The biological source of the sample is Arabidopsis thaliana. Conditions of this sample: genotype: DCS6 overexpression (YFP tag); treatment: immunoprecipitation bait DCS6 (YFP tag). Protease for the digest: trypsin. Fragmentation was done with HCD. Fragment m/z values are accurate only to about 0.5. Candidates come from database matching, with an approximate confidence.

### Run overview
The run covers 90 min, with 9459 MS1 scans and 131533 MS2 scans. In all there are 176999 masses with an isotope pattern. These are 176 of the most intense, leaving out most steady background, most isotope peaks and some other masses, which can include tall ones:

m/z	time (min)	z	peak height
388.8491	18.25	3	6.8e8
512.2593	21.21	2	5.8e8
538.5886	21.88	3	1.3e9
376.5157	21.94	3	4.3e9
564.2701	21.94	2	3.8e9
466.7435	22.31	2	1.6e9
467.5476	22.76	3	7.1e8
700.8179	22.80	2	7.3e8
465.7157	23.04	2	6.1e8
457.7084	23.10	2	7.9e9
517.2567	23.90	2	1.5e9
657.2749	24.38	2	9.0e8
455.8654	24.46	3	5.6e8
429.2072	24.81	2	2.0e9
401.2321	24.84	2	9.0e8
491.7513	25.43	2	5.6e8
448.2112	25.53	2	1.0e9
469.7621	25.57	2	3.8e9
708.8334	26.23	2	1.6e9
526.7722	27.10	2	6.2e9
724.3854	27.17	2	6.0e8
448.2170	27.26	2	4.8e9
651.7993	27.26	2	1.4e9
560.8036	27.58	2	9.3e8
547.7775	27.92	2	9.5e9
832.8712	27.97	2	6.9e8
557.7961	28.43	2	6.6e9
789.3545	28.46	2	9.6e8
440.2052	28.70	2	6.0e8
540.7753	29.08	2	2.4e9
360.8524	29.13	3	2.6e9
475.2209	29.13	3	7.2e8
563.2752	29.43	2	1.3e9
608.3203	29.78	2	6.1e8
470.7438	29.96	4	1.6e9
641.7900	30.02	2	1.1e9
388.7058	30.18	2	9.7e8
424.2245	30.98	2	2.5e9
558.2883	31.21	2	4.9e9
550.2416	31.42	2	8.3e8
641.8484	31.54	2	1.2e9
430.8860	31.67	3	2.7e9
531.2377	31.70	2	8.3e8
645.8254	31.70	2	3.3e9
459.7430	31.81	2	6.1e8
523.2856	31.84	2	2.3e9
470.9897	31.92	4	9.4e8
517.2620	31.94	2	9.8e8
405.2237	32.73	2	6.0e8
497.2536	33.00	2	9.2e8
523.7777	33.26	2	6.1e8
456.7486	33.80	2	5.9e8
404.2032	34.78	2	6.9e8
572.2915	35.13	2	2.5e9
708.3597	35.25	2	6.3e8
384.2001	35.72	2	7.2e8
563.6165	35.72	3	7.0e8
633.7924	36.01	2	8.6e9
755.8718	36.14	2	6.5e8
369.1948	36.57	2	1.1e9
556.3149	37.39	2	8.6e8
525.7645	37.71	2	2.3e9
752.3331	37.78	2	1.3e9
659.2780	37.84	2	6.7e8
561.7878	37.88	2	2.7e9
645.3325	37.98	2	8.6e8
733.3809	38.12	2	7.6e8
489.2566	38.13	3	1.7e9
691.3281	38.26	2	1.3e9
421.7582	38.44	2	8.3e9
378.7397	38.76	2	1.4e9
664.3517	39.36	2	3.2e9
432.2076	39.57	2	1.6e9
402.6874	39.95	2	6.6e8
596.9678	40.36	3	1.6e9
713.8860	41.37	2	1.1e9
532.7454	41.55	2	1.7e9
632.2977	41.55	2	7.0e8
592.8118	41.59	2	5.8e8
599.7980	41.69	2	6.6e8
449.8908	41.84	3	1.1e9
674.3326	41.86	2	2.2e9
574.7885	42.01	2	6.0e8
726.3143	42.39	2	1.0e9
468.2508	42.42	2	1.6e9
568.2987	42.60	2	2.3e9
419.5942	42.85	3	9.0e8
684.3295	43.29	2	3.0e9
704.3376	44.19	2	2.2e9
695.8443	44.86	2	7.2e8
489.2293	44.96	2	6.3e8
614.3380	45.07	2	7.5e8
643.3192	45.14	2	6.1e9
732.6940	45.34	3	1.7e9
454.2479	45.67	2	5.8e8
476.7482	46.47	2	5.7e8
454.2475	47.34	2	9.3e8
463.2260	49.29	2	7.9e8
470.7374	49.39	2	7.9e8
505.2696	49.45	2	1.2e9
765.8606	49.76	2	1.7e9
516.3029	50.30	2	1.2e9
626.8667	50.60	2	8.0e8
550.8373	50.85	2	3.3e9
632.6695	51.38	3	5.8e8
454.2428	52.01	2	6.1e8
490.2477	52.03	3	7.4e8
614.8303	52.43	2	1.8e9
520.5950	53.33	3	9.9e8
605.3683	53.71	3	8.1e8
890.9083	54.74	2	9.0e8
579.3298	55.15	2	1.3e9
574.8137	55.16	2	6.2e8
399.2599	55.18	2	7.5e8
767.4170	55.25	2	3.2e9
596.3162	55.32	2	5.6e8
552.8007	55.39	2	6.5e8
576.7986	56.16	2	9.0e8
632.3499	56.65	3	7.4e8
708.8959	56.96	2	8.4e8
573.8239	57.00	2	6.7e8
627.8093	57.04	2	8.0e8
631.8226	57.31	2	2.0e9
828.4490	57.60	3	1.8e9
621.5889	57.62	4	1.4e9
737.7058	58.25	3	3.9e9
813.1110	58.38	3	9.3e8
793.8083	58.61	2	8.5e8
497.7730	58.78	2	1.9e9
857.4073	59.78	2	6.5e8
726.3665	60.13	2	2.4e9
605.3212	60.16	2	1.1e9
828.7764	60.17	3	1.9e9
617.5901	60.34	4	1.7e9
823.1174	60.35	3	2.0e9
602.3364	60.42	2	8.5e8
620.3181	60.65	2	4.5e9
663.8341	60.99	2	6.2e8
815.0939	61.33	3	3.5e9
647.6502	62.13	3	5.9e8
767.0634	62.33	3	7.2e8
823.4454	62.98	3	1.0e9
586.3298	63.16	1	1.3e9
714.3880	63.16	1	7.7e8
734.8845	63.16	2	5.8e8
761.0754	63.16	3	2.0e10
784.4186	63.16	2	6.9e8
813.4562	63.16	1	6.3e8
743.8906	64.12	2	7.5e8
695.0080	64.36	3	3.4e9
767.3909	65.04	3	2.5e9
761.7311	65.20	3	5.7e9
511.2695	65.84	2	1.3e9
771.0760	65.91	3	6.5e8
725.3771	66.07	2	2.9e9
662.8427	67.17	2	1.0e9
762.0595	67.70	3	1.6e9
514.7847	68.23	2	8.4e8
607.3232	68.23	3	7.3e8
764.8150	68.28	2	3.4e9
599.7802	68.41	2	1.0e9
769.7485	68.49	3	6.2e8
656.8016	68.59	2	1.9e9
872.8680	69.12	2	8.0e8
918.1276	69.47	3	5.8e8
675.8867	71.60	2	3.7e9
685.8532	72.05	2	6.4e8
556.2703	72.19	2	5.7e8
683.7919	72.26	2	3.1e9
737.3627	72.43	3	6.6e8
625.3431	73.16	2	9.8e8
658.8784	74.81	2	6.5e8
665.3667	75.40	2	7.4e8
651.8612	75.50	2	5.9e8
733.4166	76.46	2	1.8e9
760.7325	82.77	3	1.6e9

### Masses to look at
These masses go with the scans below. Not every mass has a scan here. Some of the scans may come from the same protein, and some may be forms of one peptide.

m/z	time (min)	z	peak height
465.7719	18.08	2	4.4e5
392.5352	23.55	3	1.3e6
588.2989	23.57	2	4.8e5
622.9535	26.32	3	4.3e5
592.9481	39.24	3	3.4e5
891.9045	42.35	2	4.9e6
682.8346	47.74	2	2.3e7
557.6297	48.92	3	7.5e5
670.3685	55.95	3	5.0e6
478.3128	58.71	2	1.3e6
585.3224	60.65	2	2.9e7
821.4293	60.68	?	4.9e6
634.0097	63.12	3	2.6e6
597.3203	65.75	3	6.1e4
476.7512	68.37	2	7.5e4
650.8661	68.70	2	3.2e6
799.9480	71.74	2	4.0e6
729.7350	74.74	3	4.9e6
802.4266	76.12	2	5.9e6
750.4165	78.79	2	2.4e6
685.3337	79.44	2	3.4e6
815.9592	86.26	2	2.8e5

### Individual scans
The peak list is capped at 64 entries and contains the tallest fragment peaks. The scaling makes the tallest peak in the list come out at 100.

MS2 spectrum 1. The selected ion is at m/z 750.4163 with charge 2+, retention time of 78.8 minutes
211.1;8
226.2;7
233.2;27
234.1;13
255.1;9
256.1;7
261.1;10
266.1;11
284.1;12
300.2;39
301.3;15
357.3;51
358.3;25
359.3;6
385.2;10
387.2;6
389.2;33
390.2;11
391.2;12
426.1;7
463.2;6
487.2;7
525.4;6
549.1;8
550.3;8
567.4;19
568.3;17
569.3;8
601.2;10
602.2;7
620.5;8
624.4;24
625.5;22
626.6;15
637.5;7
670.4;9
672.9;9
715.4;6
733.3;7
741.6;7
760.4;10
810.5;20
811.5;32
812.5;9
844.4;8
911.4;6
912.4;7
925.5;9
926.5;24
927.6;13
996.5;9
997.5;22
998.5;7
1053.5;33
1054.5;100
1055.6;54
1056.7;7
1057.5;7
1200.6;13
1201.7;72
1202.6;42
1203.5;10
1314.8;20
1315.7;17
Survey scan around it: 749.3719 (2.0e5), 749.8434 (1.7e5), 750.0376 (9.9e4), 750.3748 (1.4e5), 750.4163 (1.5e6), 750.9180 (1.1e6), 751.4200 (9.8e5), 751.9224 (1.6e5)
Match: SVLFGADWGPLPLK
Estimated confidence: 0.99
Alternatives: none
From: Universal stress protein PHOS32 (PHOS32, Q8VYN9)
Assigned peaks:
211.1;8 none
226.2;7 none
233.2;27 none
234.1;13 none
255.1;9 none
256.1;7 none
261.1;10 none
266.1;11 none
284.1;12 none
300.2;39 b3
301.3;15 none
357.3;51 y3
358.3;25 none
359.3;6 none
385.2;10 none
387.2;6 none
389.2;33 none
390.2;11 none
391.2;12 none
426.1;7 none
463.2;6 y8^2
487.2;7 b5-NH3
525.4;6 none
549.1;8 none
550.3;8 y5-NH3
567.4;19 y5
568.3;17 none
569.3;8 none
601.2;10 none
602.2;7 none
620.5;8 none
624.4;24 y6
625.5;22 none
626.6;15 none
637.5;7 none
670.4;9 none
672.9;9 none
715.4;6 none
733.3;7 none
741.6;7 parent-H2O^2
760.4;10 none
810.5;20 y7
811.5;32 none
812.5;9 none
844.4;8 none
911.4;6 none
912.4;7 none
925.5;9 y8
926.5;24 none
927.6;13 none
996.5;9 y9
997.5;22 none
998.5;7 none
1053.5;33 y10
1054.5;100 none
1055.6;54 none
1056.7;7 none
1057.5;7 none
1200.6;13 y11
1201.7;72 none
1202.6;42 none
1203.5;10 none
1314.8;20 none
1315.7;17 none

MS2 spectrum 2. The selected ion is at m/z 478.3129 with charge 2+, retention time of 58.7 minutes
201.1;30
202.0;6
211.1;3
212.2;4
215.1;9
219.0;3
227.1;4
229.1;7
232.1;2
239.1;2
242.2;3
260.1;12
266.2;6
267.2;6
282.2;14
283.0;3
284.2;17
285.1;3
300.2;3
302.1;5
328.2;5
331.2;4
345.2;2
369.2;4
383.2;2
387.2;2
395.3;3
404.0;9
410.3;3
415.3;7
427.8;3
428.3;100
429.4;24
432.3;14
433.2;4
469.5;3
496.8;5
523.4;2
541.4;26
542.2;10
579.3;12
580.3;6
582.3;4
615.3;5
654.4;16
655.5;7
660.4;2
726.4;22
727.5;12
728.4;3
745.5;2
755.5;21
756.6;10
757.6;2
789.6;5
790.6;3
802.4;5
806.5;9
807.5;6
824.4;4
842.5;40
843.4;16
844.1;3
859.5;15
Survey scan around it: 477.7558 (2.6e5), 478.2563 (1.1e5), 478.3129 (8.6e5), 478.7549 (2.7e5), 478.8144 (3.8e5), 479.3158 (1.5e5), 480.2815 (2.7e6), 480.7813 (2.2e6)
Match: ISTLIPALK
Estimated confidence: 0.99
Alternatives: none
From: Protein kinase superfamily protein (At1g11390, F4I8V6)
Assigned peaks:
201.1;30 b2
202.0;6 none
211.1;3 none
212.2;4 none
215.1;9 y4^2
219.0;3 none
227.1;4 none
229.1;7 none
232.1;2 none
239.1;2 none
242.2;3 y2-H2O
260.1;12 y2
266.2;6 none
267.2;6 none
282.2;14 none
283.0;3 none
284.2;17 b3-H2O
285.1;3 none
300.2;3 none
302.1;5 b3
328.2;5 none
331.2;4 y3
345.2;2 none
369.2;4 none
383.2;2 none
387.2;2 a4
395.3;3 none
404.0;9 none
410.3;3 none
415.3;7 b4
427.8;3 none
428.3;100 y4
429.4;24 y4 iso1
432.3;14 none
433.2;4 none
469.5;3 none
496.8;5 none
523.4;2 none
541.4;26 y5
542.2;10 y5 iso1
579.3;12 none
580.3;6 none
582.3;4 none
615.3;5 none
654.4;16 y6
655.5;7 y6 iso1
660.4;2 none
726.4;22 none
727.5;12 none
728.4;3 none
745.5;2 none
755.5;21 y7
756.6;10 y7 iso1
757.6;2 none
789.6;5 none
790.6;3 none
802.4;5 none
806.5;9 none
807.5;6 none
824.4;4 y8-H2O
842.5;40 y8
843.4;16 y8 iso1
844.1;3 none
859.5;15 none

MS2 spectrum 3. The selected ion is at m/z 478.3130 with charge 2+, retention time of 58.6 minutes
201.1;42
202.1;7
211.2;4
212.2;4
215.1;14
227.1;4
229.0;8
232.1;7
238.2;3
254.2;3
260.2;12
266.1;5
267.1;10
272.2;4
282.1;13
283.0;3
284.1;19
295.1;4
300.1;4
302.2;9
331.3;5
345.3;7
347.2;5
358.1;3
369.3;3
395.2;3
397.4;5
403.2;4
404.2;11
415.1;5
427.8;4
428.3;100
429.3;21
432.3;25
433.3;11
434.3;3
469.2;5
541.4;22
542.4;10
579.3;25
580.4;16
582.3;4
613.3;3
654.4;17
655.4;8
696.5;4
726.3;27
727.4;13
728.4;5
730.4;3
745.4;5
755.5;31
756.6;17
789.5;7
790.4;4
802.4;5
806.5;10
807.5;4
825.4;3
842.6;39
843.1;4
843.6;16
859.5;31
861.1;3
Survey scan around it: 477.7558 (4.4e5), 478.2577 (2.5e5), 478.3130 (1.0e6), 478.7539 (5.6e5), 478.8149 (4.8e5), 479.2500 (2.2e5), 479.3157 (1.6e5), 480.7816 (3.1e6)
Same precursor as scan 2 and at about the same time. Shared peaks include scan 2's b3, y2, y3, y4, y5, y6, y7 and y8.
Match: ISTLIPALK
Estimated confidence: 0.99
Alternatives: none
From: Protein kinase superfamily protein (At1g11390, F4I8V6)
Assigned peaks:
201.1;42 b2
202.1;7 none
211.2;4 none
212.2;4 none
215.1;14 none
227.1;4 none
229.0;8 none
232.1;7 none
238.2;3 none
254.2;3 none
260.2;12 y2
266.1;5 none
267.1;10 none
272.2;4 none
282.1;13 none
283.0;3 none
284.1;19 b3-H2O
295.1;4 none
300.1;4 none
302.2;9 b3
331.3;5 y3
345.3;7 none
347.2;5 none
358.1;3 none
369.3;3 none
395.2;3 none
397.4;5 none
403.2;4 none
404.2;11 none
415.1;5 none
427.8;4 none
428.3;100 y4
429.3;21 y4 iso1
432.3;25 none
433.3;11 none
434.3;3 none
469.2;5 none
541.4;22 y5
542.4;10 y5 iso1
579.3;25 none
580.4;16 none
582.3;4 none
613.3;3 none
654.4;17 y6
655.4;8 y6 iso1
696.5;4 b7
726.3;27 none
727.4;13 none
728.4;5 none
730.4;3 none
745.4;5 none
755.5;31 y7
756.6;17 y7 iso1
789.5;7 none
790.4;4 none
802.4;5 none
806.5;10 none
807.5;4 none
825.4;3 none
842.6;39 y8
843.1;4 none
843.6;16 none
859.5;31 none
861.1;3 none

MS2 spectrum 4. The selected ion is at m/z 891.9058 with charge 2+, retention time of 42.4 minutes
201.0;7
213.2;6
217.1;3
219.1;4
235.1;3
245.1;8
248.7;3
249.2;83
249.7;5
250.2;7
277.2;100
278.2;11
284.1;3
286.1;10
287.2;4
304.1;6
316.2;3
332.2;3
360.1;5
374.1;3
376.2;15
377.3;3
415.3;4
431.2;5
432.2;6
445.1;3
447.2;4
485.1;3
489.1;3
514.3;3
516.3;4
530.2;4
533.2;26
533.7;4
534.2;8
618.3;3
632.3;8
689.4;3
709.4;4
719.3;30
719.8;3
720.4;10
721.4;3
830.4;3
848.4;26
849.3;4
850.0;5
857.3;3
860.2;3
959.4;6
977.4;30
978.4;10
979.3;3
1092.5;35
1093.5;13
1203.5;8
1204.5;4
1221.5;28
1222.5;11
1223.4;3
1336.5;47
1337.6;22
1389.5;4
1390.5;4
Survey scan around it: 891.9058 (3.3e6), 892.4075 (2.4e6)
Match: YLVADEDEESVTQER
Estimated confidence: 0.99
Alternatives: none
From: Uncharacterized protein (At1g59710, A0A384L969)
Assigned peaks:
201.0;7 none
213.2;6 none
217.1;3 none
219.1;4 none
235.1;3 none
245.1;8 none
248.7;3 none
249.2;83 a2
249.7;5 none
250.2;7 none
277.2;100 b2
278.2;11 none
284.1;3 none
286.1;10 y2-H2O
287.2;4 none
304.1;6 y2
316.2;3 none
332.2;3 none
360.1;5 none
374.1;3 none
376.2;15 b3
377.3;3 b3 iso1
415.3;4 y3-NH3
431.2;5 none
432.2;6 y3
445.1;3 none
447.2;4 b4
485.1;3 none
489.1;3 none
514.3;3 none
516.3;4 y4-NH3
530.2;4 none
533.2;26 y4
533.7;4 none
534.2;8 none
618.3;3 none
632.3;8 y5
689.4;3 none
709.4;4 none
719.3;30 y6
719.8;3 none
720.4;10 none
721.4;3 none
830.4;3 y7-H2O
848.4;26 y7
849.3;4 y7 iso1
850.0;5 none
857.3;3 none
860.2;3 none
959.4;6 y8-H2O
977.4;30 y8
978.4;10 y8 iso1
979.3;3 none
1092.5;35 y9
1093.5;13 y9 iso1
1203.5;8 y10-H2O
1204.5;4 none
1221.5;28 y10
1222.5;11 y10 iso1
1223.4;3 none
1336.5;47 y11
1337.6;22 y11 iso1
1389.5;4 y12-H2O
1390.5;4 none

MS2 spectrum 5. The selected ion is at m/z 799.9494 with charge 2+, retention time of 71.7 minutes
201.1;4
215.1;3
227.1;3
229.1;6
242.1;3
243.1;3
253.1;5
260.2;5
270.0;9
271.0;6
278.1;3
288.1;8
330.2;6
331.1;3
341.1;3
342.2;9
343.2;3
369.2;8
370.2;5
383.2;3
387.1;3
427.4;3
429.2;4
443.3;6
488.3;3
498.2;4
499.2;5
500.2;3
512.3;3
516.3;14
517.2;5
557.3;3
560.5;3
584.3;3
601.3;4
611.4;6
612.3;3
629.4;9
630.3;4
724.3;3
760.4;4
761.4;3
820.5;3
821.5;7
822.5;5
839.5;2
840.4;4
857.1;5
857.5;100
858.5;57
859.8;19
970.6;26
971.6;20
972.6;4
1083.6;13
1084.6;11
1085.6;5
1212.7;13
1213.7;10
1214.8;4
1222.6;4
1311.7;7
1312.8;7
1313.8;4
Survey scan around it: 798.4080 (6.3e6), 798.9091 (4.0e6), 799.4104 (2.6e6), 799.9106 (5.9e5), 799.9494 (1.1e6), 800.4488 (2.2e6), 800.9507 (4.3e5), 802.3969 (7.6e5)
Match: WTVEIIPGSTNLIR
Estimated confidence: 0.99
Alternatives: none
From: Uncharacterized protein (At1g59710, A0A384L969)
Assigned peaks:
201.1;4 none
215.1;3 none
227.1;3 none
229.1;6 none
242.1;3 none
243.1;3 none
253.1;5 none
260.2;5 a2
270.0;9 b2-H2O
271.0;6 none
278.1;3 none
288.1;8 none
330.2;6 none
331.1;3 none
341.1;3 none
342.2;9 none
343.2;3 none
369.2;8 b3-H2O
370.2;5 none
383.2;3 y3-H2O
387.1;3 b3
427.4;3 none
429.2;4 none
443.3;6 none
488.3;3 a4
498.2;4 none
499.2;5 none
500.2;3 none
512.3;3 none
516.3;14 b4
517.2;5 b4 iso1
557.3;3 none
560.5;3 none
584.3;3 none
601.3;4 a5
611.4;6 b5-H2O
612.3;3 none
629.4;9 b5
630.3;4 b5 iso1
724.3;3 b6-H2O
760.4;4 y7
761.4;3 none
820.5;3 none
821.5;7 b7-H2O
822.5;5 none
839.5;2 none
840.4;4 y8-NH3
857.1;5 none
857.5;100 y8
858.5;57 y8 iso1
859.8;19 none
970.6;26 y9
971.6;20 y9 iso1
972.6;4 none
1083.6;13 y10
1084.6;11 b10
1085.6;5 b10 iso1
1212.7;13 y11
1213.7;10 y11 iso1
1214.8;4 none
1222.6;4 none
1311.7;7 none
1312.8;7 none
1313.8;4 none

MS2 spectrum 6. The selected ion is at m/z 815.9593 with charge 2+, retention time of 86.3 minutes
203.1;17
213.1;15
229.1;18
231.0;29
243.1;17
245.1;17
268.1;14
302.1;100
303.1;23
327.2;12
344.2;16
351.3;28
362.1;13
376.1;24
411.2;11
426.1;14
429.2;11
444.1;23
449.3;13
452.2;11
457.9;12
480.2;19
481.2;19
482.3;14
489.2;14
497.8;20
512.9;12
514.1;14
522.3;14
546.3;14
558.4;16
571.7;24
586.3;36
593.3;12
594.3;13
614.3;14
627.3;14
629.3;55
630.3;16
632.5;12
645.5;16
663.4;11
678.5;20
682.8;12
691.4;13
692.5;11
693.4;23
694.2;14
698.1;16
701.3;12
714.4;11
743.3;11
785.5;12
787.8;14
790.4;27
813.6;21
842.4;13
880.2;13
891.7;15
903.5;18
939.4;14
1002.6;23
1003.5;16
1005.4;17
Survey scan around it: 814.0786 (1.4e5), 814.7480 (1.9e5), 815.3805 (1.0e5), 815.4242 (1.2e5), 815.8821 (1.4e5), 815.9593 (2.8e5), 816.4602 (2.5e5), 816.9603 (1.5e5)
Match: IVYIGM(ox)PLVPAVTEL
Estimated confidence: 0.99
Alternatives: none
From: ATP-dependent Clp protease proteolytic subunit-related protein 3, chloroplastic (CLPR3, Q8L770)
Assigned peaks:
203.1;17 none
213.1;15 b2
229.1;18 none
231.0;29 none
243.1;17 none
245.1;17 none
268.1;14 none
302.1;100 none
303.1;23 none
327.2;12 none
344.2;16 y3-H2O
351.3;28 none
362.1;13 y3
376.1;24 b3
411.2;11 none
426.1;14 none
429.2;11 none
444.1;23 none
449.3;13 none
452.2;11 none
457.9;12 none
480.2;19 none
481.2;19 none
482.3;14 none
489.2;14 b4
497.8;20 none
512.9;12 none
514.1;14 none
522.3;14 none
546.3;14 b5
558.4;16 none
571.7;24 none
586.3;36 none
593.3;12 none
594.3;13 none
614.3;14 none
627.3;14 none
629.3;55 y6
630.3;16 y6 iso1
632.5;12 none
645.5;16 none
663.4;11 none
678.5;20 none
682.8;12 none
691.4;13 none
692.5;11 none
693.4;23 b6
694.2;14 none
698.1;16 none
701.3;12 none
714.4;11 none
743.3;11 none
785.5;12 none
787.8;14 none
790.4;27 b7
813.6;21 none
842.4;13 none
880.2;13 none
891.7;15 none
903.5;18 b8
939.4;14 none
1002.6;23 b9
1003.5;16 b9 iso1
1005.4;17 none

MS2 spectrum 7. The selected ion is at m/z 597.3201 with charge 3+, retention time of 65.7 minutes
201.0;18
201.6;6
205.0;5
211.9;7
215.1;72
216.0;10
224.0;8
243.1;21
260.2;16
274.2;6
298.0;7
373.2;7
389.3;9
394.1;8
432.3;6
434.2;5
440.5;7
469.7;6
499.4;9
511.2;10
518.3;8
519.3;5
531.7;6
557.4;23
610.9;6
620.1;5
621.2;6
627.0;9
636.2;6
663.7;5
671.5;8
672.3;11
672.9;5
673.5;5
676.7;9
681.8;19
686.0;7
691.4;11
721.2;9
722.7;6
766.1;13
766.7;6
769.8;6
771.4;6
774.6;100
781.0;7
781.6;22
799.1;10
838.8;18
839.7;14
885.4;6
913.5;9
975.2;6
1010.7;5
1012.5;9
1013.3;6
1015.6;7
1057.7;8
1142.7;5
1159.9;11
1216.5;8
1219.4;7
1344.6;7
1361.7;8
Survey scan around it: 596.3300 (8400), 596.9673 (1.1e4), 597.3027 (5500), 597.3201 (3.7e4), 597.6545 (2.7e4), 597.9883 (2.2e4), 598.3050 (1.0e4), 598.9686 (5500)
Match: LEWSDFVNKNPSLLK
Estimated confidence: 0.99
Alternatives: none
From: Calcineurin B-like protein 1 (CBL1, O81445)
Assigned peaks:
201.0;18 none
201.6;6 none
205.0;5 none
211.9;7 none
215.1;72 a2
216.0;10 none
224.0;8 none
243.1;21 b2
260.2;16 y2
274.2;6 none
298.0;7 none
373.2;7 y3
389.3;9 none
394.1;8 none
432.3;6 none
434.2;5 none
440.5;7 none
469.7;6 none
499.4;9 none
511.2;10 none
518.3;8 none
519.3;5 none
531.7;6 none
557.4;23 y5
610.9;6 none
620.1;5 none
621.2;6 none
627.0;9 none
636.2;6 none
663.7;5 none
671.5;8 y6
672.3;11 y12-H2O^2
672.9;5 none
673.5;5 none
676.7;9 none
681.8;19 y12^2
686.0;7 none
691.4;11 none
721.2;9 none
722.7;6 none
766.1;13 b13^2
766.7;6 none
769.8;6 none
771.4;6 none
774.6;100 y13^2
781.0;7 none
781.6;22 none
799.1;10 none
838.8;18 y14^2
839.7;14 none
885.4;6 none
913.5;9 y8
975.2;6 none
1010.7;5 none
1012.5;9 y9
1013.3;6 y9 iso1
1015.6;7 none
1057.7;8 none
1142.7;5 none
1159.9;11 none
1216.5;8 none
1219.4;7 none
1344.6;7 none
1361.7;8 y12

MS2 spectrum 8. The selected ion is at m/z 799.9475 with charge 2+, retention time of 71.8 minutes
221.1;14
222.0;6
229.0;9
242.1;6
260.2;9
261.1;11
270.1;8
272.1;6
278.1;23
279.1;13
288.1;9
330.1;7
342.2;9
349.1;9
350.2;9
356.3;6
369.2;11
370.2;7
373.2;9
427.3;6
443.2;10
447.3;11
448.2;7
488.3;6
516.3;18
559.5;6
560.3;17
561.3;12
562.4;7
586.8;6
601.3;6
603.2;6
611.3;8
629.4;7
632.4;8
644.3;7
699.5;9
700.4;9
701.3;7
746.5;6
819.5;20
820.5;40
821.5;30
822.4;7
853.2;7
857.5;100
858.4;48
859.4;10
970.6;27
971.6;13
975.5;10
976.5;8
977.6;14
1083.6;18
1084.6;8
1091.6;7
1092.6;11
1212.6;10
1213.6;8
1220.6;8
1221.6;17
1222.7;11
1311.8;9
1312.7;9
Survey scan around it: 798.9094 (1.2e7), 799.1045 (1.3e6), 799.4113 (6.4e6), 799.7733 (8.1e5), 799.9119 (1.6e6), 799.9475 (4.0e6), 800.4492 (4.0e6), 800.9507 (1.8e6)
Same precursor as scan 5 and at about the same time. Shared peaks include scan 5's b4, b5, y8, y9, y10 and y11.
Match: WTVEIIPGSTNLIR
Estimated confidence: 0.99
Alternatives: none
From: Uncharacterized protein (At1g59710, A0A384L969)
Assigned peaks:
221.1;14 none
222.0;6 none
229.0;9 none
242.1;6 none
260.2;9 a2
261.1;11 none
270.1;8 b2-H2O
272.1;6 none
278.1;23 none
279.1;13 none
288.1;9 b2 or y2
330.1;7 none
342.2;9 none
349.1;9 none
350.2;9 none
356.3;6 none
369.2;11 b3-H2O
370.2;7 none
373.2;9 none
427.3;6 none
443.2;10 none
447.3;11 none
448.2;7 none
488.3;6 a4
516.3;18 b4
559.5;6 none
560.3;17 none
561.3;12 none
562.4;7 none
586.8;6 none
601.3;6 a5
603.2;6 none
611.3;8 b5-H2O
629.4;7 b5
632.4;8 none
644.3;7 none
699.5;9 none
700.4;9 none
701.3;7 none
746.5;6 none
819.5;20 none
820.5;40 none
821.5;30 none
822.4;7 none
853.2;7 none
857.5;100 y8
858.4;48 y8 iso1
859.4;10 none
970.6;27 y9
971.6;13 y9 iso1
975.5;10 none
976.5;8 none
977.6;14 none
1083.6;18 y10
1084.6;8 none
1091.6;7 none
1092.6;11 none
1212.6;10 y11
1213.6;8 y11 iso1
1220.6;8 none
1221.6;17 none
1222.7;11 none
1311.8;9 y12
1312.7;9 y12 iso1

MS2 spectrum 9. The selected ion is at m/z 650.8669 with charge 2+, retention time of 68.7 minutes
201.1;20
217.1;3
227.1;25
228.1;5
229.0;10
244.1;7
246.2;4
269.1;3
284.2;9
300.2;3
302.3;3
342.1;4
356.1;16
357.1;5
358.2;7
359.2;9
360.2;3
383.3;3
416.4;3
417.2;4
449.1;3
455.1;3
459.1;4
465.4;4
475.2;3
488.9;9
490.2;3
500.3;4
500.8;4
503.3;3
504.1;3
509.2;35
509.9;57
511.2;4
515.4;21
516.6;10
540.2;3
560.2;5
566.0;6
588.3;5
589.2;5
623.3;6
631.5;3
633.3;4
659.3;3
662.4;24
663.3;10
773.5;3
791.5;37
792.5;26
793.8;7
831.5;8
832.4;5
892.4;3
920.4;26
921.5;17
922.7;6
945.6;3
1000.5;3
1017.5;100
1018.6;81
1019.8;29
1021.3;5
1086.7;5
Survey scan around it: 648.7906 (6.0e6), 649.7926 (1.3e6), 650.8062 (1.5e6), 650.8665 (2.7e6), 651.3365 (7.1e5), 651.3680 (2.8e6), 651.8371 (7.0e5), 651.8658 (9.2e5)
Match: GLIPEEFGVIAR
Estimated confidence: 0.99
Alternatives: none
From: Protein EXECUTER 1, chloroplastic (EX1, Q93YW0)
Assigned peaks:
201.1;20 none
217.1;3 none
227.1;25 none
228.1;5 none
229.0;10 y2-NH3
244.1;7 none
246.2;4 y2
269.1;3 none
284.2;9 b3
300.2;3 none
302.3;3 none
342.1;4 y3-NH3
356.1;16 none
357.1;5 none
358.2;7 none
359.2;9 y3
360.2;3 none
383.3;3 none
416.4;3 none
417.2;4 none
449.1;3 none
455.1;3 none
459.1;4 none
465.4;4 none
475.2;3 none
488.9;9 none
490.2;3 none
500.3;4 none
500.8;4 none
503.3;3 none
504.1;3 none
509.2;35 y9^2
509.9;57 none
511.2;4 none
515.4;21 y5
516.6;10 none
540.2;3 none
560.2;5 none
566.0;6 none
588.3;5 none
589.2;5 none
623.3;6 none
631.5;3 none
633.3;4 none
659.3;3 none
662.4;24 y6
663.3;10 y6 iso1
773.5;3 y7-H2O
791.5;37 y7
792.5;26 none
793.8;7 none
831.5;8 none
832.4;5 none
892.4;3 none
920.4;26 y8
921.5;17 y8 iso1
922.7;6 none
945.6;3 none
1000.5;3 y9-NH3
1017.5;100 y9
1018.6;81 y9 iso1
1019.8;29 none
1021.3;5 none
1086.7;5 none

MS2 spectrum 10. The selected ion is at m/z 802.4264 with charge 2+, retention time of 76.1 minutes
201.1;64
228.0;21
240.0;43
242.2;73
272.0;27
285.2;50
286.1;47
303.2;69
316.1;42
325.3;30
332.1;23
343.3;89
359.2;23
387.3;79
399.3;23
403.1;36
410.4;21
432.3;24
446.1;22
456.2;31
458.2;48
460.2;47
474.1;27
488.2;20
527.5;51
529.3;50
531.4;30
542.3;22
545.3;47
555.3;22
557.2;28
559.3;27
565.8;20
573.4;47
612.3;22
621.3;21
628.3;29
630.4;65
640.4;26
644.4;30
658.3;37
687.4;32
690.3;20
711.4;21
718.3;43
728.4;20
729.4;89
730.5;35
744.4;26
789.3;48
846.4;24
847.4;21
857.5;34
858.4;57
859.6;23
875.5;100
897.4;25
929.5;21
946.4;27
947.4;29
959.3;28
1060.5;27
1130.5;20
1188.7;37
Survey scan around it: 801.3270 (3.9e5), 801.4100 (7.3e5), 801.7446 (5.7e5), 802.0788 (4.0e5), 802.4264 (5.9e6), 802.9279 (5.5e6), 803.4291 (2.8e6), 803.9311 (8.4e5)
Match: AAVTPAFAPAYAGINGL
Estimated confidence: 0.99
Alternatives: none
From: Germin-like protein subfamily 3 member 3 (GER3, P94072)
Assigned peaks:
201.1;64 none
228.0;21 none
240.0;43 none
242.2;73 b3
272.0;27 none
285.2;50 y3-H2O
286.1;47 none
303.2;69 y3
316.1;42 none
325.3;30 b4-H2O
332.1;23 none
343.3;89 b4
359.2;23 none
387.3;79 none
399.3;23 y4-NH3
403.1;36 none
410.4;21 none
432.3;24 none
446.1;22 none
456.2;31 none
458.2;48 none
460.2;47 none
474.1;27 none
488.2;20 none
527.5;51 none
529.3;50 none
531.4;30 none
542.3;22 none
545.3;47 none
555.3;22 none
557.2;28 none
559.3;27 none
565.8;20 none
573.4;47 none
612.3;22 none
621.3;21 none
628.3;29 none
630.4;65 a7
640.4;26 b7-H2O
644.4;30 none
658.3;37 b7
687.4;32 none
690.3;20 y7-NH3
711.4;21 b8-H2O
718.3;43 none
728.4;20 none
729.4;89 b8
730.5;35 b8 iso1
744.4;26 none
789.3;48 none
846.4;24 none
847.4;21 none
857.5;34 none
858.4;57 none
859.6;23 none
875.5;100 y9
897.4;25 b10
929.5;21 y10-NH3
946.4;27 y10
947.4;29 none
959.3;28 none
1060.5;27 b11
1130.5;20 none
1188.7;37 b13

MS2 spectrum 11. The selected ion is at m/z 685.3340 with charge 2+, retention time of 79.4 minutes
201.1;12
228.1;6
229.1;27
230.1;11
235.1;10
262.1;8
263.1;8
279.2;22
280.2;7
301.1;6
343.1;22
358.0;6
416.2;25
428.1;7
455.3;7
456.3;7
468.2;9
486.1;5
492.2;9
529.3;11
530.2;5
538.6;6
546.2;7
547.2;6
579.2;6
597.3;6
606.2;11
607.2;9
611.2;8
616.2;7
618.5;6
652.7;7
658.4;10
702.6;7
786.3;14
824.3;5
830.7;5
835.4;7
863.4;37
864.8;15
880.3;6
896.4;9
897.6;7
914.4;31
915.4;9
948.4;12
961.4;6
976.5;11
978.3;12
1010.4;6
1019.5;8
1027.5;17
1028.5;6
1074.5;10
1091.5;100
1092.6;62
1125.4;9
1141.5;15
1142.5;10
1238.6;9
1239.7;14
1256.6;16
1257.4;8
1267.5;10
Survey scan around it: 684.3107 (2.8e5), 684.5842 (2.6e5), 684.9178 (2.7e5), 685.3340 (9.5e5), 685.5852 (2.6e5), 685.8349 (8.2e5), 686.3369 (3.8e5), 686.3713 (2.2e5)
Match: unassigned

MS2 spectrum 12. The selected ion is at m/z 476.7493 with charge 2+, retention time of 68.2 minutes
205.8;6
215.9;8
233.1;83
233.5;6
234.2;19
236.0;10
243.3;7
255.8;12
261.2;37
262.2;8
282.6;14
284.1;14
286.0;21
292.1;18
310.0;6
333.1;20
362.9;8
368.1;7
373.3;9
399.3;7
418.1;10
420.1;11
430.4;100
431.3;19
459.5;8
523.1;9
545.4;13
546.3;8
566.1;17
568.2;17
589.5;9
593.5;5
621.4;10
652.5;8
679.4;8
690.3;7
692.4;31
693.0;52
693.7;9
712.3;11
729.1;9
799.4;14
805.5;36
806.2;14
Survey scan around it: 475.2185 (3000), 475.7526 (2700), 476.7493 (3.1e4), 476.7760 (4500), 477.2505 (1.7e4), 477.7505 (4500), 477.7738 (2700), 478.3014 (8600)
Match: FIFDPWK
Estimated confidence: 0.99
Alternatives: none
From: DNA polymerase epsilon catalytic subunit A (POL2A, F4HW04)
Assigned peaks:
205.8;6 none
215.9;8 none
233.1;83 a2
233.5;6 none
234.2;19 none
236.0;10 none
243.3;7 b2-H2O
255.8;12 none
261.2;37 b2
262.2;8 none
282.6;14 none
284.1;14 none
286.0;21 none
292.1;18 none
310.0;6 none
333.1;20 y2
362.9;8 none
368.1;7 none
373.3;9 none
399.3;7 none
418.1;10 none
420.1;11 none
430.4;100 y3
431.3;19 y3 iso1
459.5;8 none
523.1;9 b4
545.4;13 y4
546.3;8 none
566.1;17 none
568.2;17 none
589.5;9 none
593.5;5 none
621.4;10 none
652.5;8 none
679.4;8 none
690.3;7 none
692.4;31 y5
693.0;52 none
693.7;9 none
712.3;11 none
729.1;9 none
799.4;14 none
805.5;36 y6
806.2;14 none

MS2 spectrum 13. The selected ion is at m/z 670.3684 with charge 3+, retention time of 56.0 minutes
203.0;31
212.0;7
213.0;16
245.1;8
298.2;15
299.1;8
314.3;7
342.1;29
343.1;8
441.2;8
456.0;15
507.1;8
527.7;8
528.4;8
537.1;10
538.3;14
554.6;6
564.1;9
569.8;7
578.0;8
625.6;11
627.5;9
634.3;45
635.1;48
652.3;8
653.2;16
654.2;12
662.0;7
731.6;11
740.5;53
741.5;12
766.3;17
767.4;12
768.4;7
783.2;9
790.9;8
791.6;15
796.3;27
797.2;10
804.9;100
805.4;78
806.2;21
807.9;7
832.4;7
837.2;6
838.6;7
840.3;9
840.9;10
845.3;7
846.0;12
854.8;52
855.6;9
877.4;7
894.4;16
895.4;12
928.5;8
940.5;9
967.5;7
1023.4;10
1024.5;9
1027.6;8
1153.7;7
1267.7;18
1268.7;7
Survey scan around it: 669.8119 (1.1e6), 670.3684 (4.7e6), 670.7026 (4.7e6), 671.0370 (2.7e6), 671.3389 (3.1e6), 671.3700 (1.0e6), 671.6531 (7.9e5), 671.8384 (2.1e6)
Match: not identified

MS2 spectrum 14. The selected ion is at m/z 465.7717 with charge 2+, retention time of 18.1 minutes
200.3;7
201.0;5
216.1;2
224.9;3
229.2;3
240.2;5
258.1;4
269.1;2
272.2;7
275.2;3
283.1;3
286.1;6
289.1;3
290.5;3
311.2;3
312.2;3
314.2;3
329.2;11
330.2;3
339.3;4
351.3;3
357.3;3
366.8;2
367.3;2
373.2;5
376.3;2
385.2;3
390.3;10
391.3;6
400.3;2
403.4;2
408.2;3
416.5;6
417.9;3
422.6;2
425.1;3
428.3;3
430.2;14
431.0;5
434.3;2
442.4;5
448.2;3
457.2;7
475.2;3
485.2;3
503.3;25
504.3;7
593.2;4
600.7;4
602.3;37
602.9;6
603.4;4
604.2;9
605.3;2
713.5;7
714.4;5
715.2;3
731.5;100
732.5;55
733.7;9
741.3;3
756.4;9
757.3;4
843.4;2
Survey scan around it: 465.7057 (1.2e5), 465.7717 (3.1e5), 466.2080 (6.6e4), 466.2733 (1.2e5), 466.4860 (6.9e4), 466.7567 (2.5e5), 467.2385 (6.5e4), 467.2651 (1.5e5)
Match: AKEVITNR
Estimated confidence: 0.99
Alternatives: none
From: ATP-dependent Clp protease proteolytic subunit-related protein 3, chloroplastic (CLPR3, Q8L770)
Assigned peaks:
200.3;7 none
201.0;5 none
216.1;2 none
224.9;3 none
229.2;3 none
240.2;5 none
258.1;4 none
269.1;2 none
272.2;7 y2-NH3
275.2;3 none
283.1;3 none
286.1;6 none
289.1;3 y2
290.5;3 none
311.2;3 b3-H2O
312.2;3 b3-NH3
314.2;3 none
329.2;11 b3
330.2;3 none
339.3;4 none
351.3;3 none
357.3;3 none
366.8;2 none
367.3;2 none
373.2;5 none
376.3;2 none
385.2;3 none
390.3;10 y3
391.3;6 none
400.3;2 none
403.4;2 none
408.2;3 none
416.5;6 none
417.9;3 none
422.6;2 none
425.1;3 none
428.3;3 b4
430.2;14 y7^2
431.0;5 none
434.3;2 none
442.4;5 none
448.2;3 none
457.2;7 none
475.2;3 none
485.2;3 none
503.3;25 y4
504.3;7 y4 iso1
593.2;4 none
600.7;4 none
602.3;37 y5
602.9;6 none
603.4;4 none
604.2;9 none
605.3;2 none
713.5;7 y6-H2O
714.4;5 none
715.2;3 none
731.5;100 y6
732.5;55 y6 iso1
733.7;9 none
741.3;3 none
756.4;9 b7
757.3;4 b7 iso1
843.4;2 none

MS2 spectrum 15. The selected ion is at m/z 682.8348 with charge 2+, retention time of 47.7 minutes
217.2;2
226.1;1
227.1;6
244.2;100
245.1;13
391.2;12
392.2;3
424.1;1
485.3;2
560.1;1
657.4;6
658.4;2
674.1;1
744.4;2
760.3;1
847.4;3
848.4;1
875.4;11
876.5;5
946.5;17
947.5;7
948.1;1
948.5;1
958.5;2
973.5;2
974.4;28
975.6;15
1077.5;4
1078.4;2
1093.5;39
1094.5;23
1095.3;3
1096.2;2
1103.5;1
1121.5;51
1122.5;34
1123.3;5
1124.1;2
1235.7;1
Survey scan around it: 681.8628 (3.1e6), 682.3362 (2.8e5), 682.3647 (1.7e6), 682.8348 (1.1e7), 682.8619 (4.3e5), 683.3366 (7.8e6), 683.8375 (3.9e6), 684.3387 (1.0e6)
Match: TLNRGDSMVFPQ
Estimated confidence: 0.99
Alternatives: none
From: Germin-like protein subfamily 3 member 3 (GER3, P94072)
Assigned peaks:
217.2;2 none
226.1;1 y2-H2O
227.1;6 y2-NH3
244.2;100 y2
245.1;13 none
391.2;12 y3
392.2;3 y3 iso1
424.1;1 none
485.3;2 b4
560.1;1 none
657.4;6 b6
658.4;2 b6 iso1
674.1;1 none
744.4;2 b7
760.3;1 none
847.4;3 a8
848.4;1 none
875.4;11 b8
876.5;5 b8 iso1
946.5;17 a9
947.5;7 none
948.1;1 none
948.5;1 none
958.5;2 none
973.5;2 none
974.4;28 b9
975.6;15 b9 iso1
1077.5;4 none
1078.4;2 none
1093.5;39 a10
1094.5;23 none
1095.3;3 none
1096.2;2 none
1103.5;1 b10-H2O
1121.5;51 b10
1122.5;34 b10 iso1
1123.3;5 none
1124.1;2 none
1235.7;1 none

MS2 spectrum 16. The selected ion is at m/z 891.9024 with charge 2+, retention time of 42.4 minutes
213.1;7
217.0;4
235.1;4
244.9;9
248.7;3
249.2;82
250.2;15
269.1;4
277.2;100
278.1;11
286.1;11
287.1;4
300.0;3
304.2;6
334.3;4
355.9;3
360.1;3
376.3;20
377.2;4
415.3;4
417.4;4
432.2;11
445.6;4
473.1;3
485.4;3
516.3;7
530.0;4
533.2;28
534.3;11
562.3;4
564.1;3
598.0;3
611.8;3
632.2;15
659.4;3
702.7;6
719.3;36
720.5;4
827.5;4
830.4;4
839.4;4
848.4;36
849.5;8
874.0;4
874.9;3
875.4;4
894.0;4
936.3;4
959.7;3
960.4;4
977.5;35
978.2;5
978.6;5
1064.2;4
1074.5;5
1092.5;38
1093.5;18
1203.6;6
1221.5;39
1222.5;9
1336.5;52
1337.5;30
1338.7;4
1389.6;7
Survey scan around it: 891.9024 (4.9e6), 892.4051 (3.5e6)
The same precursor as scan 4 and at about the same time. Recurring here: that scan's y4, y5, y6, y7, y8, y9, y10 and y11.
Match: YLVADEDEESVTQER
Estimated confidence: 0.99
Alternatives: none
From: Uncharacterized protein (At1g59710, A0A384L969)
Assigned peaks:
213.1;7 none
217.0;4 none
235.1;4 none
244.9;9 none
248.7;3 none
249.2;82 a2
250.2;15 none
269.1;4 none
277.2;100 b2
278.1;11 none
286.1;11 y2-H2O
287.1;4 none
300.0;3 none
304.2;6 y2
334.3;4 none
355.9;3 none
360.1;3 none
376.3;20 b3
377.2;4 b3 iso1
415.3;4 y3-NH3
417.4;4 none
432.2;11 y3
445.6;4 none
473.1;3 none
485.4;3 none
516.3;7 y4-NH3
530.0;4 none
533.2;28 y4
534.3;11 none
562.3;4 b5
564.1;3 none
598.0;3 none
611.8;3 none
632.2;15 y5
659.4;3 none
702.7;6 none
719.3;36 y6
720.5;4 y6 iso1
827.5;4 none
830.4;4 y7-H2O
839.4;4 none
848.4;36 y7
849.5;8 y7 iso1
874.0;4 none
874.9;3 none
875.4;4 none
894.0;4 none
936.3;4 none
959.7;3 none
960.4;4 y8-NH3
977.5;35 y8
978.2;5 none
978.6;5 none
1064.2;4 none
1074.5;5 y9-H2O
1092.5;38 y9
1093.5;18 y9 iso1
1203.6;6 y10-H2O
1221.5;39 y10
1222.5;9 y10 iso1
1336.5;52 y11
1337.5;30 y11 iso1
1338.7;4 none
1389.6;7 y12-H2O

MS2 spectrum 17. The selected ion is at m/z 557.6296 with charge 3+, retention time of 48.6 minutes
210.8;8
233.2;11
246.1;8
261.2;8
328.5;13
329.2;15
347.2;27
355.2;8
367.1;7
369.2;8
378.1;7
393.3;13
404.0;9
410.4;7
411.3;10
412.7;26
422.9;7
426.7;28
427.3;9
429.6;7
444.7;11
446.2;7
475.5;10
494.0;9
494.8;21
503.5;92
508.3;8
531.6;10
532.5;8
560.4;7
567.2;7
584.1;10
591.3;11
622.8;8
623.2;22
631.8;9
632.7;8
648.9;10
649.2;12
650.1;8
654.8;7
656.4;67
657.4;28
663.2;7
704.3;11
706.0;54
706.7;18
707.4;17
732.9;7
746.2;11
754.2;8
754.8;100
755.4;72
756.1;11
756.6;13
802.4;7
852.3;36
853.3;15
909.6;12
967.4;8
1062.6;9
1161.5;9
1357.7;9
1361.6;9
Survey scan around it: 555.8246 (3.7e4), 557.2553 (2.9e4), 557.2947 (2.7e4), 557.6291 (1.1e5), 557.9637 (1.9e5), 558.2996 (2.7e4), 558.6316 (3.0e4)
Match: YPDDRDGPVPIVTVK
Estimated confidence: 0.99
Alternatives: none
From: Universal stress protein PHOS32 (PHOS32, Q8VYN9)
Assigned peaks:
210.8;8 none
233.2;11 a2
246.1;8 y2
261.2;8 b2
328.5;13 none
329.2;15 y3-H2O or y6^2
347.2;27 y3
355.2;8 none
367.1;7 none
369.2;8 y7-H2O^2
378.1;7 y7^2
393.3;13 none
404.0;9 none
410.4;7 b7^2
411.3;10 none
412.7;26 none
422.9;7 none
426.7;28 none
427.3;9 y8^2
429.6;7 none
444.7;11 none
446.2;7 y4
475.5;10 none
494.0;9 none
494.8;21 none
503.5;92 y14^3
508.3;8 b9^2
531.6;10 none
532.5;8 none
560.4;7 none
567.2;7 none
584.1;10 none
591.3;11 y11^2
622.8;8 none
623.2;22 none
631.8;9 none
632.7;8 none
648.9;10 y12^2
649.2;12 none
650.1;8 none
654.8;7 none
656.4;67 y6
657.4;28 y6 iso1
663.2;7 none
704.3;11 none
706.0;54 y13^2
706.7;18 none
707.4;17 none
732.9;7 none
746.2;11 none
754.2;8 none
754.8;100 y14^2
755.4;72 y7
756.1;11 none
756.6;13 none
802.4;7 none
852.3;36 y8
853.3;15 y8 iso1
909.6;12 y9
967.4;8 none
1062.6;9 none
1161.5;9 none
1357.7;9 none
1361.6;9 none

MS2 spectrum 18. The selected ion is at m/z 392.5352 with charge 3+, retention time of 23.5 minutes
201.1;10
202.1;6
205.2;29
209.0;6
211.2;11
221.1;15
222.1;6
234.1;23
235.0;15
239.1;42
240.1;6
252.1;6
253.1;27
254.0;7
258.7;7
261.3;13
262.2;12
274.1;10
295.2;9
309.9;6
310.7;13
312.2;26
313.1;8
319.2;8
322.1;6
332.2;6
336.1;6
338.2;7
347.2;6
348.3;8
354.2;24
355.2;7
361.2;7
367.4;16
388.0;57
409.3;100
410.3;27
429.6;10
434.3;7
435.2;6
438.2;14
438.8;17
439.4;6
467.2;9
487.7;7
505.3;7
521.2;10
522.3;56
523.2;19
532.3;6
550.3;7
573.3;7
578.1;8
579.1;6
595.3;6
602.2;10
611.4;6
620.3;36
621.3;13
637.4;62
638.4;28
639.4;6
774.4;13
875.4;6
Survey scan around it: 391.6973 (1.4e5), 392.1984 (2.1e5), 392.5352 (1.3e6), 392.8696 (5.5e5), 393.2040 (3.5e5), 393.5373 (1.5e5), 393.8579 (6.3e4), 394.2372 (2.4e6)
Match: NSVTHDIPHR
Estimated confidence: 0.99
Alternatives: none
From: Uncharacterized protein (At1g59710, A0A384L969)
Assigned peaks:
201.1;10 none
202.1;6 none
205.2;29 y3^2
209.0;6 none
211.2;11 none
221.1;15 none
222.1;6 none
234.1;23 none
235.0;15 none
239.1;42 none
240.1;6 none
252.1;6 none
253.1;27 none
254.0;7 none
258.7;7 none
261.3;13 b5-H2O^2
262.2;12 none
274.1;10 none
295.2;9 y2-NH3
309.9;6 none
310.7;13 none
312.2;26 y2
313.1;8 none
319.2;8 none
322.1;6 none
332.2;6 none
336.1;6 none
338.2;7 none
347.2;6 none
348.3;8 none
354.2;24 none
355.2;7 none
361.2;7 none
367.4;16 none
388.0;57 y6^2
409.3;100 y3
410.3;27 y3 iso1
429.6;10 none
434.3;7 none
435.2;6 none
438.2;14 y7^2
438.8;17 none
439.4;6 none
467.2;9 none
487.7;7 none
505.3;7 y4-NH3
521.2;10 none
522.3;56 y4
523.2;19 y4 iso1
532.3;6 none
550.3;7 none
573.3;7 none
578.1;8 none
579.1;6 none
595.3;6 none
602.2;10 none
611.4;6 none
620.3;36 y5-NH3
621.3;13 y5-NH3 iso1
637.4;62 y5
638.4;28 y5 iso1
639.4;6 none
774.4;13 y6
875.4;6 none

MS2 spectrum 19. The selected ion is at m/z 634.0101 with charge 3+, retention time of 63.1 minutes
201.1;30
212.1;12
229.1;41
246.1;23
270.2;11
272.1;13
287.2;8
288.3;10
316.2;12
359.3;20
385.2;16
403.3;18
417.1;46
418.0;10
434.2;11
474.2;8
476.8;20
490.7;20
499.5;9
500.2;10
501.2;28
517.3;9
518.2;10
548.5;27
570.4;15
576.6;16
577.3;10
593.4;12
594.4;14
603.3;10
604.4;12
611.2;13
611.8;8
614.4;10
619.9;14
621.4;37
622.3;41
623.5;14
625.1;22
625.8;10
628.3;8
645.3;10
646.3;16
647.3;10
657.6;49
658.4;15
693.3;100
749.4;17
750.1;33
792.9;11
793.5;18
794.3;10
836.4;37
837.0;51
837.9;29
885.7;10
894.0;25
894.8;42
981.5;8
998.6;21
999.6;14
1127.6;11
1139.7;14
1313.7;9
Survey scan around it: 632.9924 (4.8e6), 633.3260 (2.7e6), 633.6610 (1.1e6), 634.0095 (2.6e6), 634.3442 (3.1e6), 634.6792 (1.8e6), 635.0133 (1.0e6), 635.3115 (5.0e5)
Match: LDSSLAWEPIRDSALVK
Estimated confidence: 0.99
Alternatives: none
From: Uncharacterized protein (At1g59710, A0A384L969)
Assigned peaks:
201.1;30 a2
212.1;12 none
229.1;41 b2
246.1;23 y2
270.2;11 none
272.1;13 none
287.2;8 none
288.3;10 none
316.2;12 b3
359.3;20 y3
385.2;16 b4-H2O
403.3;18 none
417.1;46 none
418.0;10 none
434.2;11 none
474.2;8 none
476.8;20 none
490.7;20 none
499.5;9 none
500.2;10 none
501.2;28 none
517.3;9 y5
518.2;10 none
548.5;27 none
570.4;15 none
576.6;16 none
577.3;10 none
593.4;12 none
594.4;14 none
603.3;10 none
604.4;12 none
611.2;13 none
611.8;8 none
614.4;10 none
619.9;14 none
621.4;37 none
622.3;41 none
623.5;14 none
625.1;22 none
625.8;10 b11-H2O^2
628.3;8 parent-H2O^3
645.3;10 none
646.3;16 none
647.3;10 none
657.6;49 y11^2
658.4;15 none
693.3;100 y12^2
749.4;17 y13^2
750.1;33 none
792.9;11 y14^2
793.5;18 none
794.3;10 none
836.4;37 y15^2
837.0;51 none
837.9;29 none
885.7;10 none
894.0;25 y16^2
894.8;42 none
981.5;8 none
998.6;21 y9
999.6;14 y9 iso1
1127.6;11 y10
1139.7;14 none
1313.7;9 y11

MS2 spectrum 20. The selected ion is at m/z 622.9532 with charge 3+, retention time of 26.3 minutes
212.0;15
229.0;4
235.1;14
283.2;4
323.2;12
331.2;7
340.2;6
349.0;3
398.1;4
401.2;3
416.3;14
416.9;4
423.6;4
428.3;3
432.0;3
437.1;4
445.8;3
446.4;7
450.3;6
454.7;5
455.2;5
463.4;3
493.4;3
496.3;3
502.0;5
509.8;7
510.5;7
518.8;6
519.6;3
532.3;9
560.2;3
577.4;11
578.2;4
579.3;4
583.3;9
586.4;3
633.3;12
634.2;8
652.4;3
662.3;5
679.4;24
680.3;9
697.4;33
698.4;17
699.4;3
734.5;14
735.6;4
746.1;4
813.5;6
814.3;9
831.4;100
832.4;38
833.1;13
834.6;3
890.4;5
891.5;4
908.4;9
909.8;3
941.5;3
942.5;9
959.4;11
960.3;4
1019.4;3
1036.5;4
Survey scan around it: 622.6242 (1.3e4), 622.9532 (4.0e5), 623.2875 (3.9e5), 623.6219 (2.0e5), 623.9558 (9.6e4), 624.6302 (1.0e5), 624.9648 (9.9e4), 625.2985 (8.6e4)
Match: HPNFSNPNQPTTNNER
Estimated confidence: 0.99
Alternatives: none
From: Pentatricopeptide repeat-containing protein At2g29760, chloroplastic (PCMP-H33, O82380)
Assigned peaks:
212.0;15 none
229.0;4 none
235.1;14 b2
283.2;4 none
323.2;12 none
331.2;7 b3-H2O
340.2;6 none
349.0;3 none
398.1;4 none
401.2;3 y3-NH3
416.3;14 y7^2
416.9;4 none
423.6;4 none
428.3;3 none
432.0;3 none
437.1;4 none
445.8;3 none
446.4;7 none
450.3;6 none
454.7;5 none
455.2;5 none
463.4;3 none
493.4;3 none
496.3;3 b4
502.0;5 none
509.8;7 none
510.5;7 none
518.8;6 b9^2
519.6;3 none
532.3;9 y4
560.2;3 none
577.4;11 none
578.2;4 none
579.3;4 none
583.3;9 b5
586.4;3 none
633.3;12 y5
634.2;8 none
652.4;3 none
662.3;5 none
679.4;24 b6-H2O
680.3;9 none
697.4;33 b6
698.4;17 b6 iso1
699.4;3 none
734.5;14 y6
735.6;4 y6 iso1
746.1;4 none
813.5;6 none
814.3;9 y7-NH3
831.4;100 y7
832.4;38 y7 iso1
833.1;13 none
834.6;3 none
890.4;5 b8-H2O
891.5;4 none
908.4;9 b8
909.8;3 none
941.5;3 y8-H2O
942.5;9 y8-NH3
959.4;11 y8
960.3;4 y8 iso1
1019.4;3 none
1036.5;4 b9

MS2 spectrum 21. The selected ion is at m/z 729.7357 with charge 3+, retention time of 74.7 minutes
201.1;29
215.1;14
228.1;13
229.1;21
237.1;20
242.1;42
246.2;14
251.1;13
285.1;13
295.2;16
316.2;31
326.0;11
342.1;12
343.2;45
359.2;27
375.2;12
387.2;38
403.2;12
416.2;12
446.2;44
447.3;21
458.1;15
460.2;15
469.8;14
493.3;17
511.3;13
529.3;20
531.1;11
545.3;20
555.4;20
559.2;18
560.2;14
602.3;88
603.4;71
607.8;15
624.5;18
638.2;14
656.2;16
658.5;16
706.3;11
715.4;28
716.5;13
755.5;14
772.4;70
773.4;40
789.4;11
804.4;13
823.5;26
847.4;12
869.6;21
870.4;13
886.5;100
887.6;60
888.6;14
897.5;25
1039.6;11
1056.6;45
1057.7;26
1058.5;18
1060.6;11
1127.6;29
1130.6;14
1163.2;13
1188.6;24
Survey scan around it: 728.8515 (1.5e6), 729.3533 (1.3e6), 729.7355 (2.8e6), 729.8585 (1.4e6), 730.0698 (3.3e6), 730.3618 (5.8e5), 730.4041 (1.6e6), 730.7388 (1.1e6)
Relative to scan 10, the neutral mass is about 583.35 Da heavier. Recurring here: that scan's b3, b4, b7, b10, b11 and b13. Moved by the same mass: scan 10's y3 to 886.5 (y9 here).
Match: AAVTPAFAPAYAGINGLGVSLAR
Estimated confidence: 0.99
Alternatives: none
From: Germin-like protein subfamily 3 member 3 (GER3, P94072)
Assigned peaks:
201.1;29 none
215.1;14 none
228.1;13 none
229.1;21 y2-NH3
237.1;20 none
242.1;42 b3
246.2;14 y2
251.1;13 none
285.1;13 none
295.2;16 none
316.2;31 none
326.0;11 none
342.1;12 none
343.2;45 b4
359.2;27 y3
375.2;12 none
387.2;38 none
403.2;12 none
416.2;12 none
446.2;44 y4
447.3;21 none
458.1;15 none
460.2;15 none
469.8;14 none
493.3;17 b6-H2O
511.3;13 b6
529.3;20 y11^2
531.1;11 none
545.3;20 y5
555.4;20 none
559.2;18 none
560.2;14 none
602.3;88 y6
603.4;71 none
607.8;15 none
624.5;18 none
638.2;14 none
656.2;16 none
658.5;16 b7
706.3;11 none
715.4;28 y7
716.5;13 y7 iso1
755.5;14 y8-NH3
772.4;70 y8
773.4;40 y8 iso1
789.4;11 none
804.4;13 none
823.5;26 none
847.4;12 none
869.6;21 none
870.4;13 none
886.5;100 y9
887.6;60 y9 iso1
888.6;14 none
897.5;25 b10
1039.6;11 y11-NH3
1056.6;45 y11
1057.7;26 y11 iso1
1058.5;18 none
1060.6;11 b11
1127.6;29 y12
1130.6;14 none
1163.2;13 none
1188.6;24 b13

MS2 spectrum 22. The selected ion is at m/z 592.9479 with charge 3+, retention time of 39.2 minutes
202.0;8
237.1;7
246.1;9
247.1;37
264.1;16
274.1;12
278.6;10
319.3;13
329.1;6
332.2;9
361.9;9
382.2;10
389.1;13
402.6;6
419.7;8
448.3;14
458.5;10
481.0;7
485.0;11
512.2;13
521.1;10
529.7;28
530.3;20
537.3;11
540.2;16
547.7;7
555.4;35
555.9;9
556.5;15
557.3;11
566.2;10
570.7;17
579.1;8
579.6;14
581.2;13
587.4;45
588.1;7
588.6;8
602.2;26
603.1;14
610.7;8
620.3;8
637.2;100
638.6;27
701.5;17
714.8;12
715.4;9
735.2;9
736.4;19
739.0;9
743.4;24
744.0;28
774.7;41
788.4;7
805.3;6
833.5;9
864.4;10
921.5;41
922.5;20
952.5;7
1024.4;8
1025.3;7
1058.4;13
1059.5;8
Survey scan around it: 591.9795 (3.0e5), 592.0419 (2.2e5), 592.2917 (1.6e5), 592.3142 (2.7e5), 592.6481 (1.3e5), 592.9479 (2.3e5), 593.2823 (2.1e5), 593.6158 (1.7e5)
Match: QYGGVDVHGQVPSYDR
Estimated confidence: 0.99
Alternatives: none
From: YTH domain-containing protein ECT2 (ECT2, Q9LJE5)
Assigned peaks:
202.0;8 none
237.1;7 none
246.1;9 none
247.1;37 none
264.1;16 a2
274.1;12 b2-H2O
278.6;10 none
319.3;13 y5^2
329.1;6 none
332.2;9 b3-NH3
361.9;9 none
382.2;10 none
389.1;13 b4-NH3
402.6;6 none
419.7;8 b8-H2O^2
448.3;14 b9-H2O^2
458.5;10 none
481.0;7 none
485.0;11 none
512.2;13 none
521.1;10 none
529.7;28 y9^2
530.3;20 none
537.3;11 none
540.2;16 y4
547.7;7 none
555.4;35 none
555.9;9 none
556.5;15 none
557.3;11 none
566.2;10 none
570.7;17 none
579.1;8 none
579.6;14 y10^2
581.2;13 none
587.4;45 parent-H2O^3
588.1;7 none
588.6;8 none
602.2;26 b6-H2O
603.1;14 b6-H2O iso1
610.7;8 none
620.3;8 none
637.2;100 y5
638.6;27 none
701.5;17 none
714.8;12 y13^2
715.4;9 none
735.2;9 none
736.4;19 y6
739.0;9 none
743.4;24 y14^2
744.0;28 none
774.7;41 none
788.4;7 none
805.3;6 none
833.5;9 none
864.4;10 y7
921.5;41 y8
922.5;20 y8 iso1
952.5;7 none
1024.4;8 b10-NH3
1025.3;7 none
1058.4;13 y9
1059.5;8 y9 iso1

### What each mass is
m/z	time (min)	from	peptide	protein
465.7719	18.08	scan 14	AKEVITNR	CLPR3
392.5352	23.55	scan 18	NSVTHDIPHR	Uncharacterized protein (A0A384L969)
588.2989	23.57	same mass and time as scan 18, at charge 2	NSVTHDIPHR	Uncharacterized protein (A0A384L969)
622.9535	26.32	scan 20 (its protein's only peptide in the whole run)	HPNFSNPNQPTTNNER	PCMP-H33 (rests on one peptide)
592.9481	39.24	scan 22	QYGGVDVHGQVPSYDR	ECT2
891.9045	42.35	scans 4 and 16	YLVADEDEESVTQER	Uncharacterized protein (A0A384L969)
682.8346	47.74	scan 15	TLNRGDSMVFPQ	GER3
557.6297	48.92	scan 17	YPDDRDGPVPIVTVK	PHOS32
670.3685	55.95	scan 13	no label	-
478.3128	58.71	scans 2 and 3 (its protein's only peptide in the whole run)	ISTLIPALK	Protein kinase superfamily protein (F4I8V6) (rests on one peptide)
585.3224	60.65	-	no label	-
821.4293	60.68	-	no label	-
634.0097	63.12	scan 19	LDSSLAWEPIRDSALVK	Uncharacterized protein (A0A384L969)
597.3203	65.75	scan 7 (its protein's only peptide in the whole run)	LEWSDFVNKNPSLLK	CBL1 (rests on one peptide)
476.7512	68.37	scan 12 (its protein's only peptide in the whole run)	FIFDPWK	POL2A (rests on one peptide)
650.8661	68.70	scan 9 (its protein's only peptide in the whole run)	GLIPEEFGVIAR	EX1 (rests on one peptide)
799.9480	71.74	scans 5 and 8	WTVEIIPGSTNLIR	Uncharacterized protein (A0A384L969)
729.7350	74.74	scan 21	AAVTPAFAPAYAGINGLGVSLAR	GER3
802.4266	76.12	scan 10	AAVTPAFAPAYAGINGL	GER3
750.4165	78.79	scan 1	SVLFGADWGPLPLK	PHOS32
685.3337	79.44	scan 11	no label	-
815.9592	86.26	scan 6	IVYIGM(ox)PLVPAVTEL	CLPR3

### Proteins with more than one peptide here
- Scans 1 and 17: 2 peptides of Universal stress protein PHOS32 (PHOS32, Q8VYN9). These scans cover residues 87-100 and 204-218 of its 242 residues.
- Scans 4, 5, 8, 16, 18 and 19: 4 peptides of Uncharacterized protein (At1g59710, A0A384L969). These scans cover residues 19-33, 42-55, 88-104 and 124-133 of its 326 residues.
- Scans 6 and 14: 2 peptides of ATP-dependent Clp protease proteolytic subunit-related protein 3, chloroplastic (CLPR3, Q8L770). These scans cover residues 131-145 and 253-260 of its 330 residues.
- Scans 10, 15 and 21: 3 peptides of Germin-like protein subfamily 3 member 3 (GER3, P94072). These scans cover residues 69-91 and 134-145 of its 211 residues.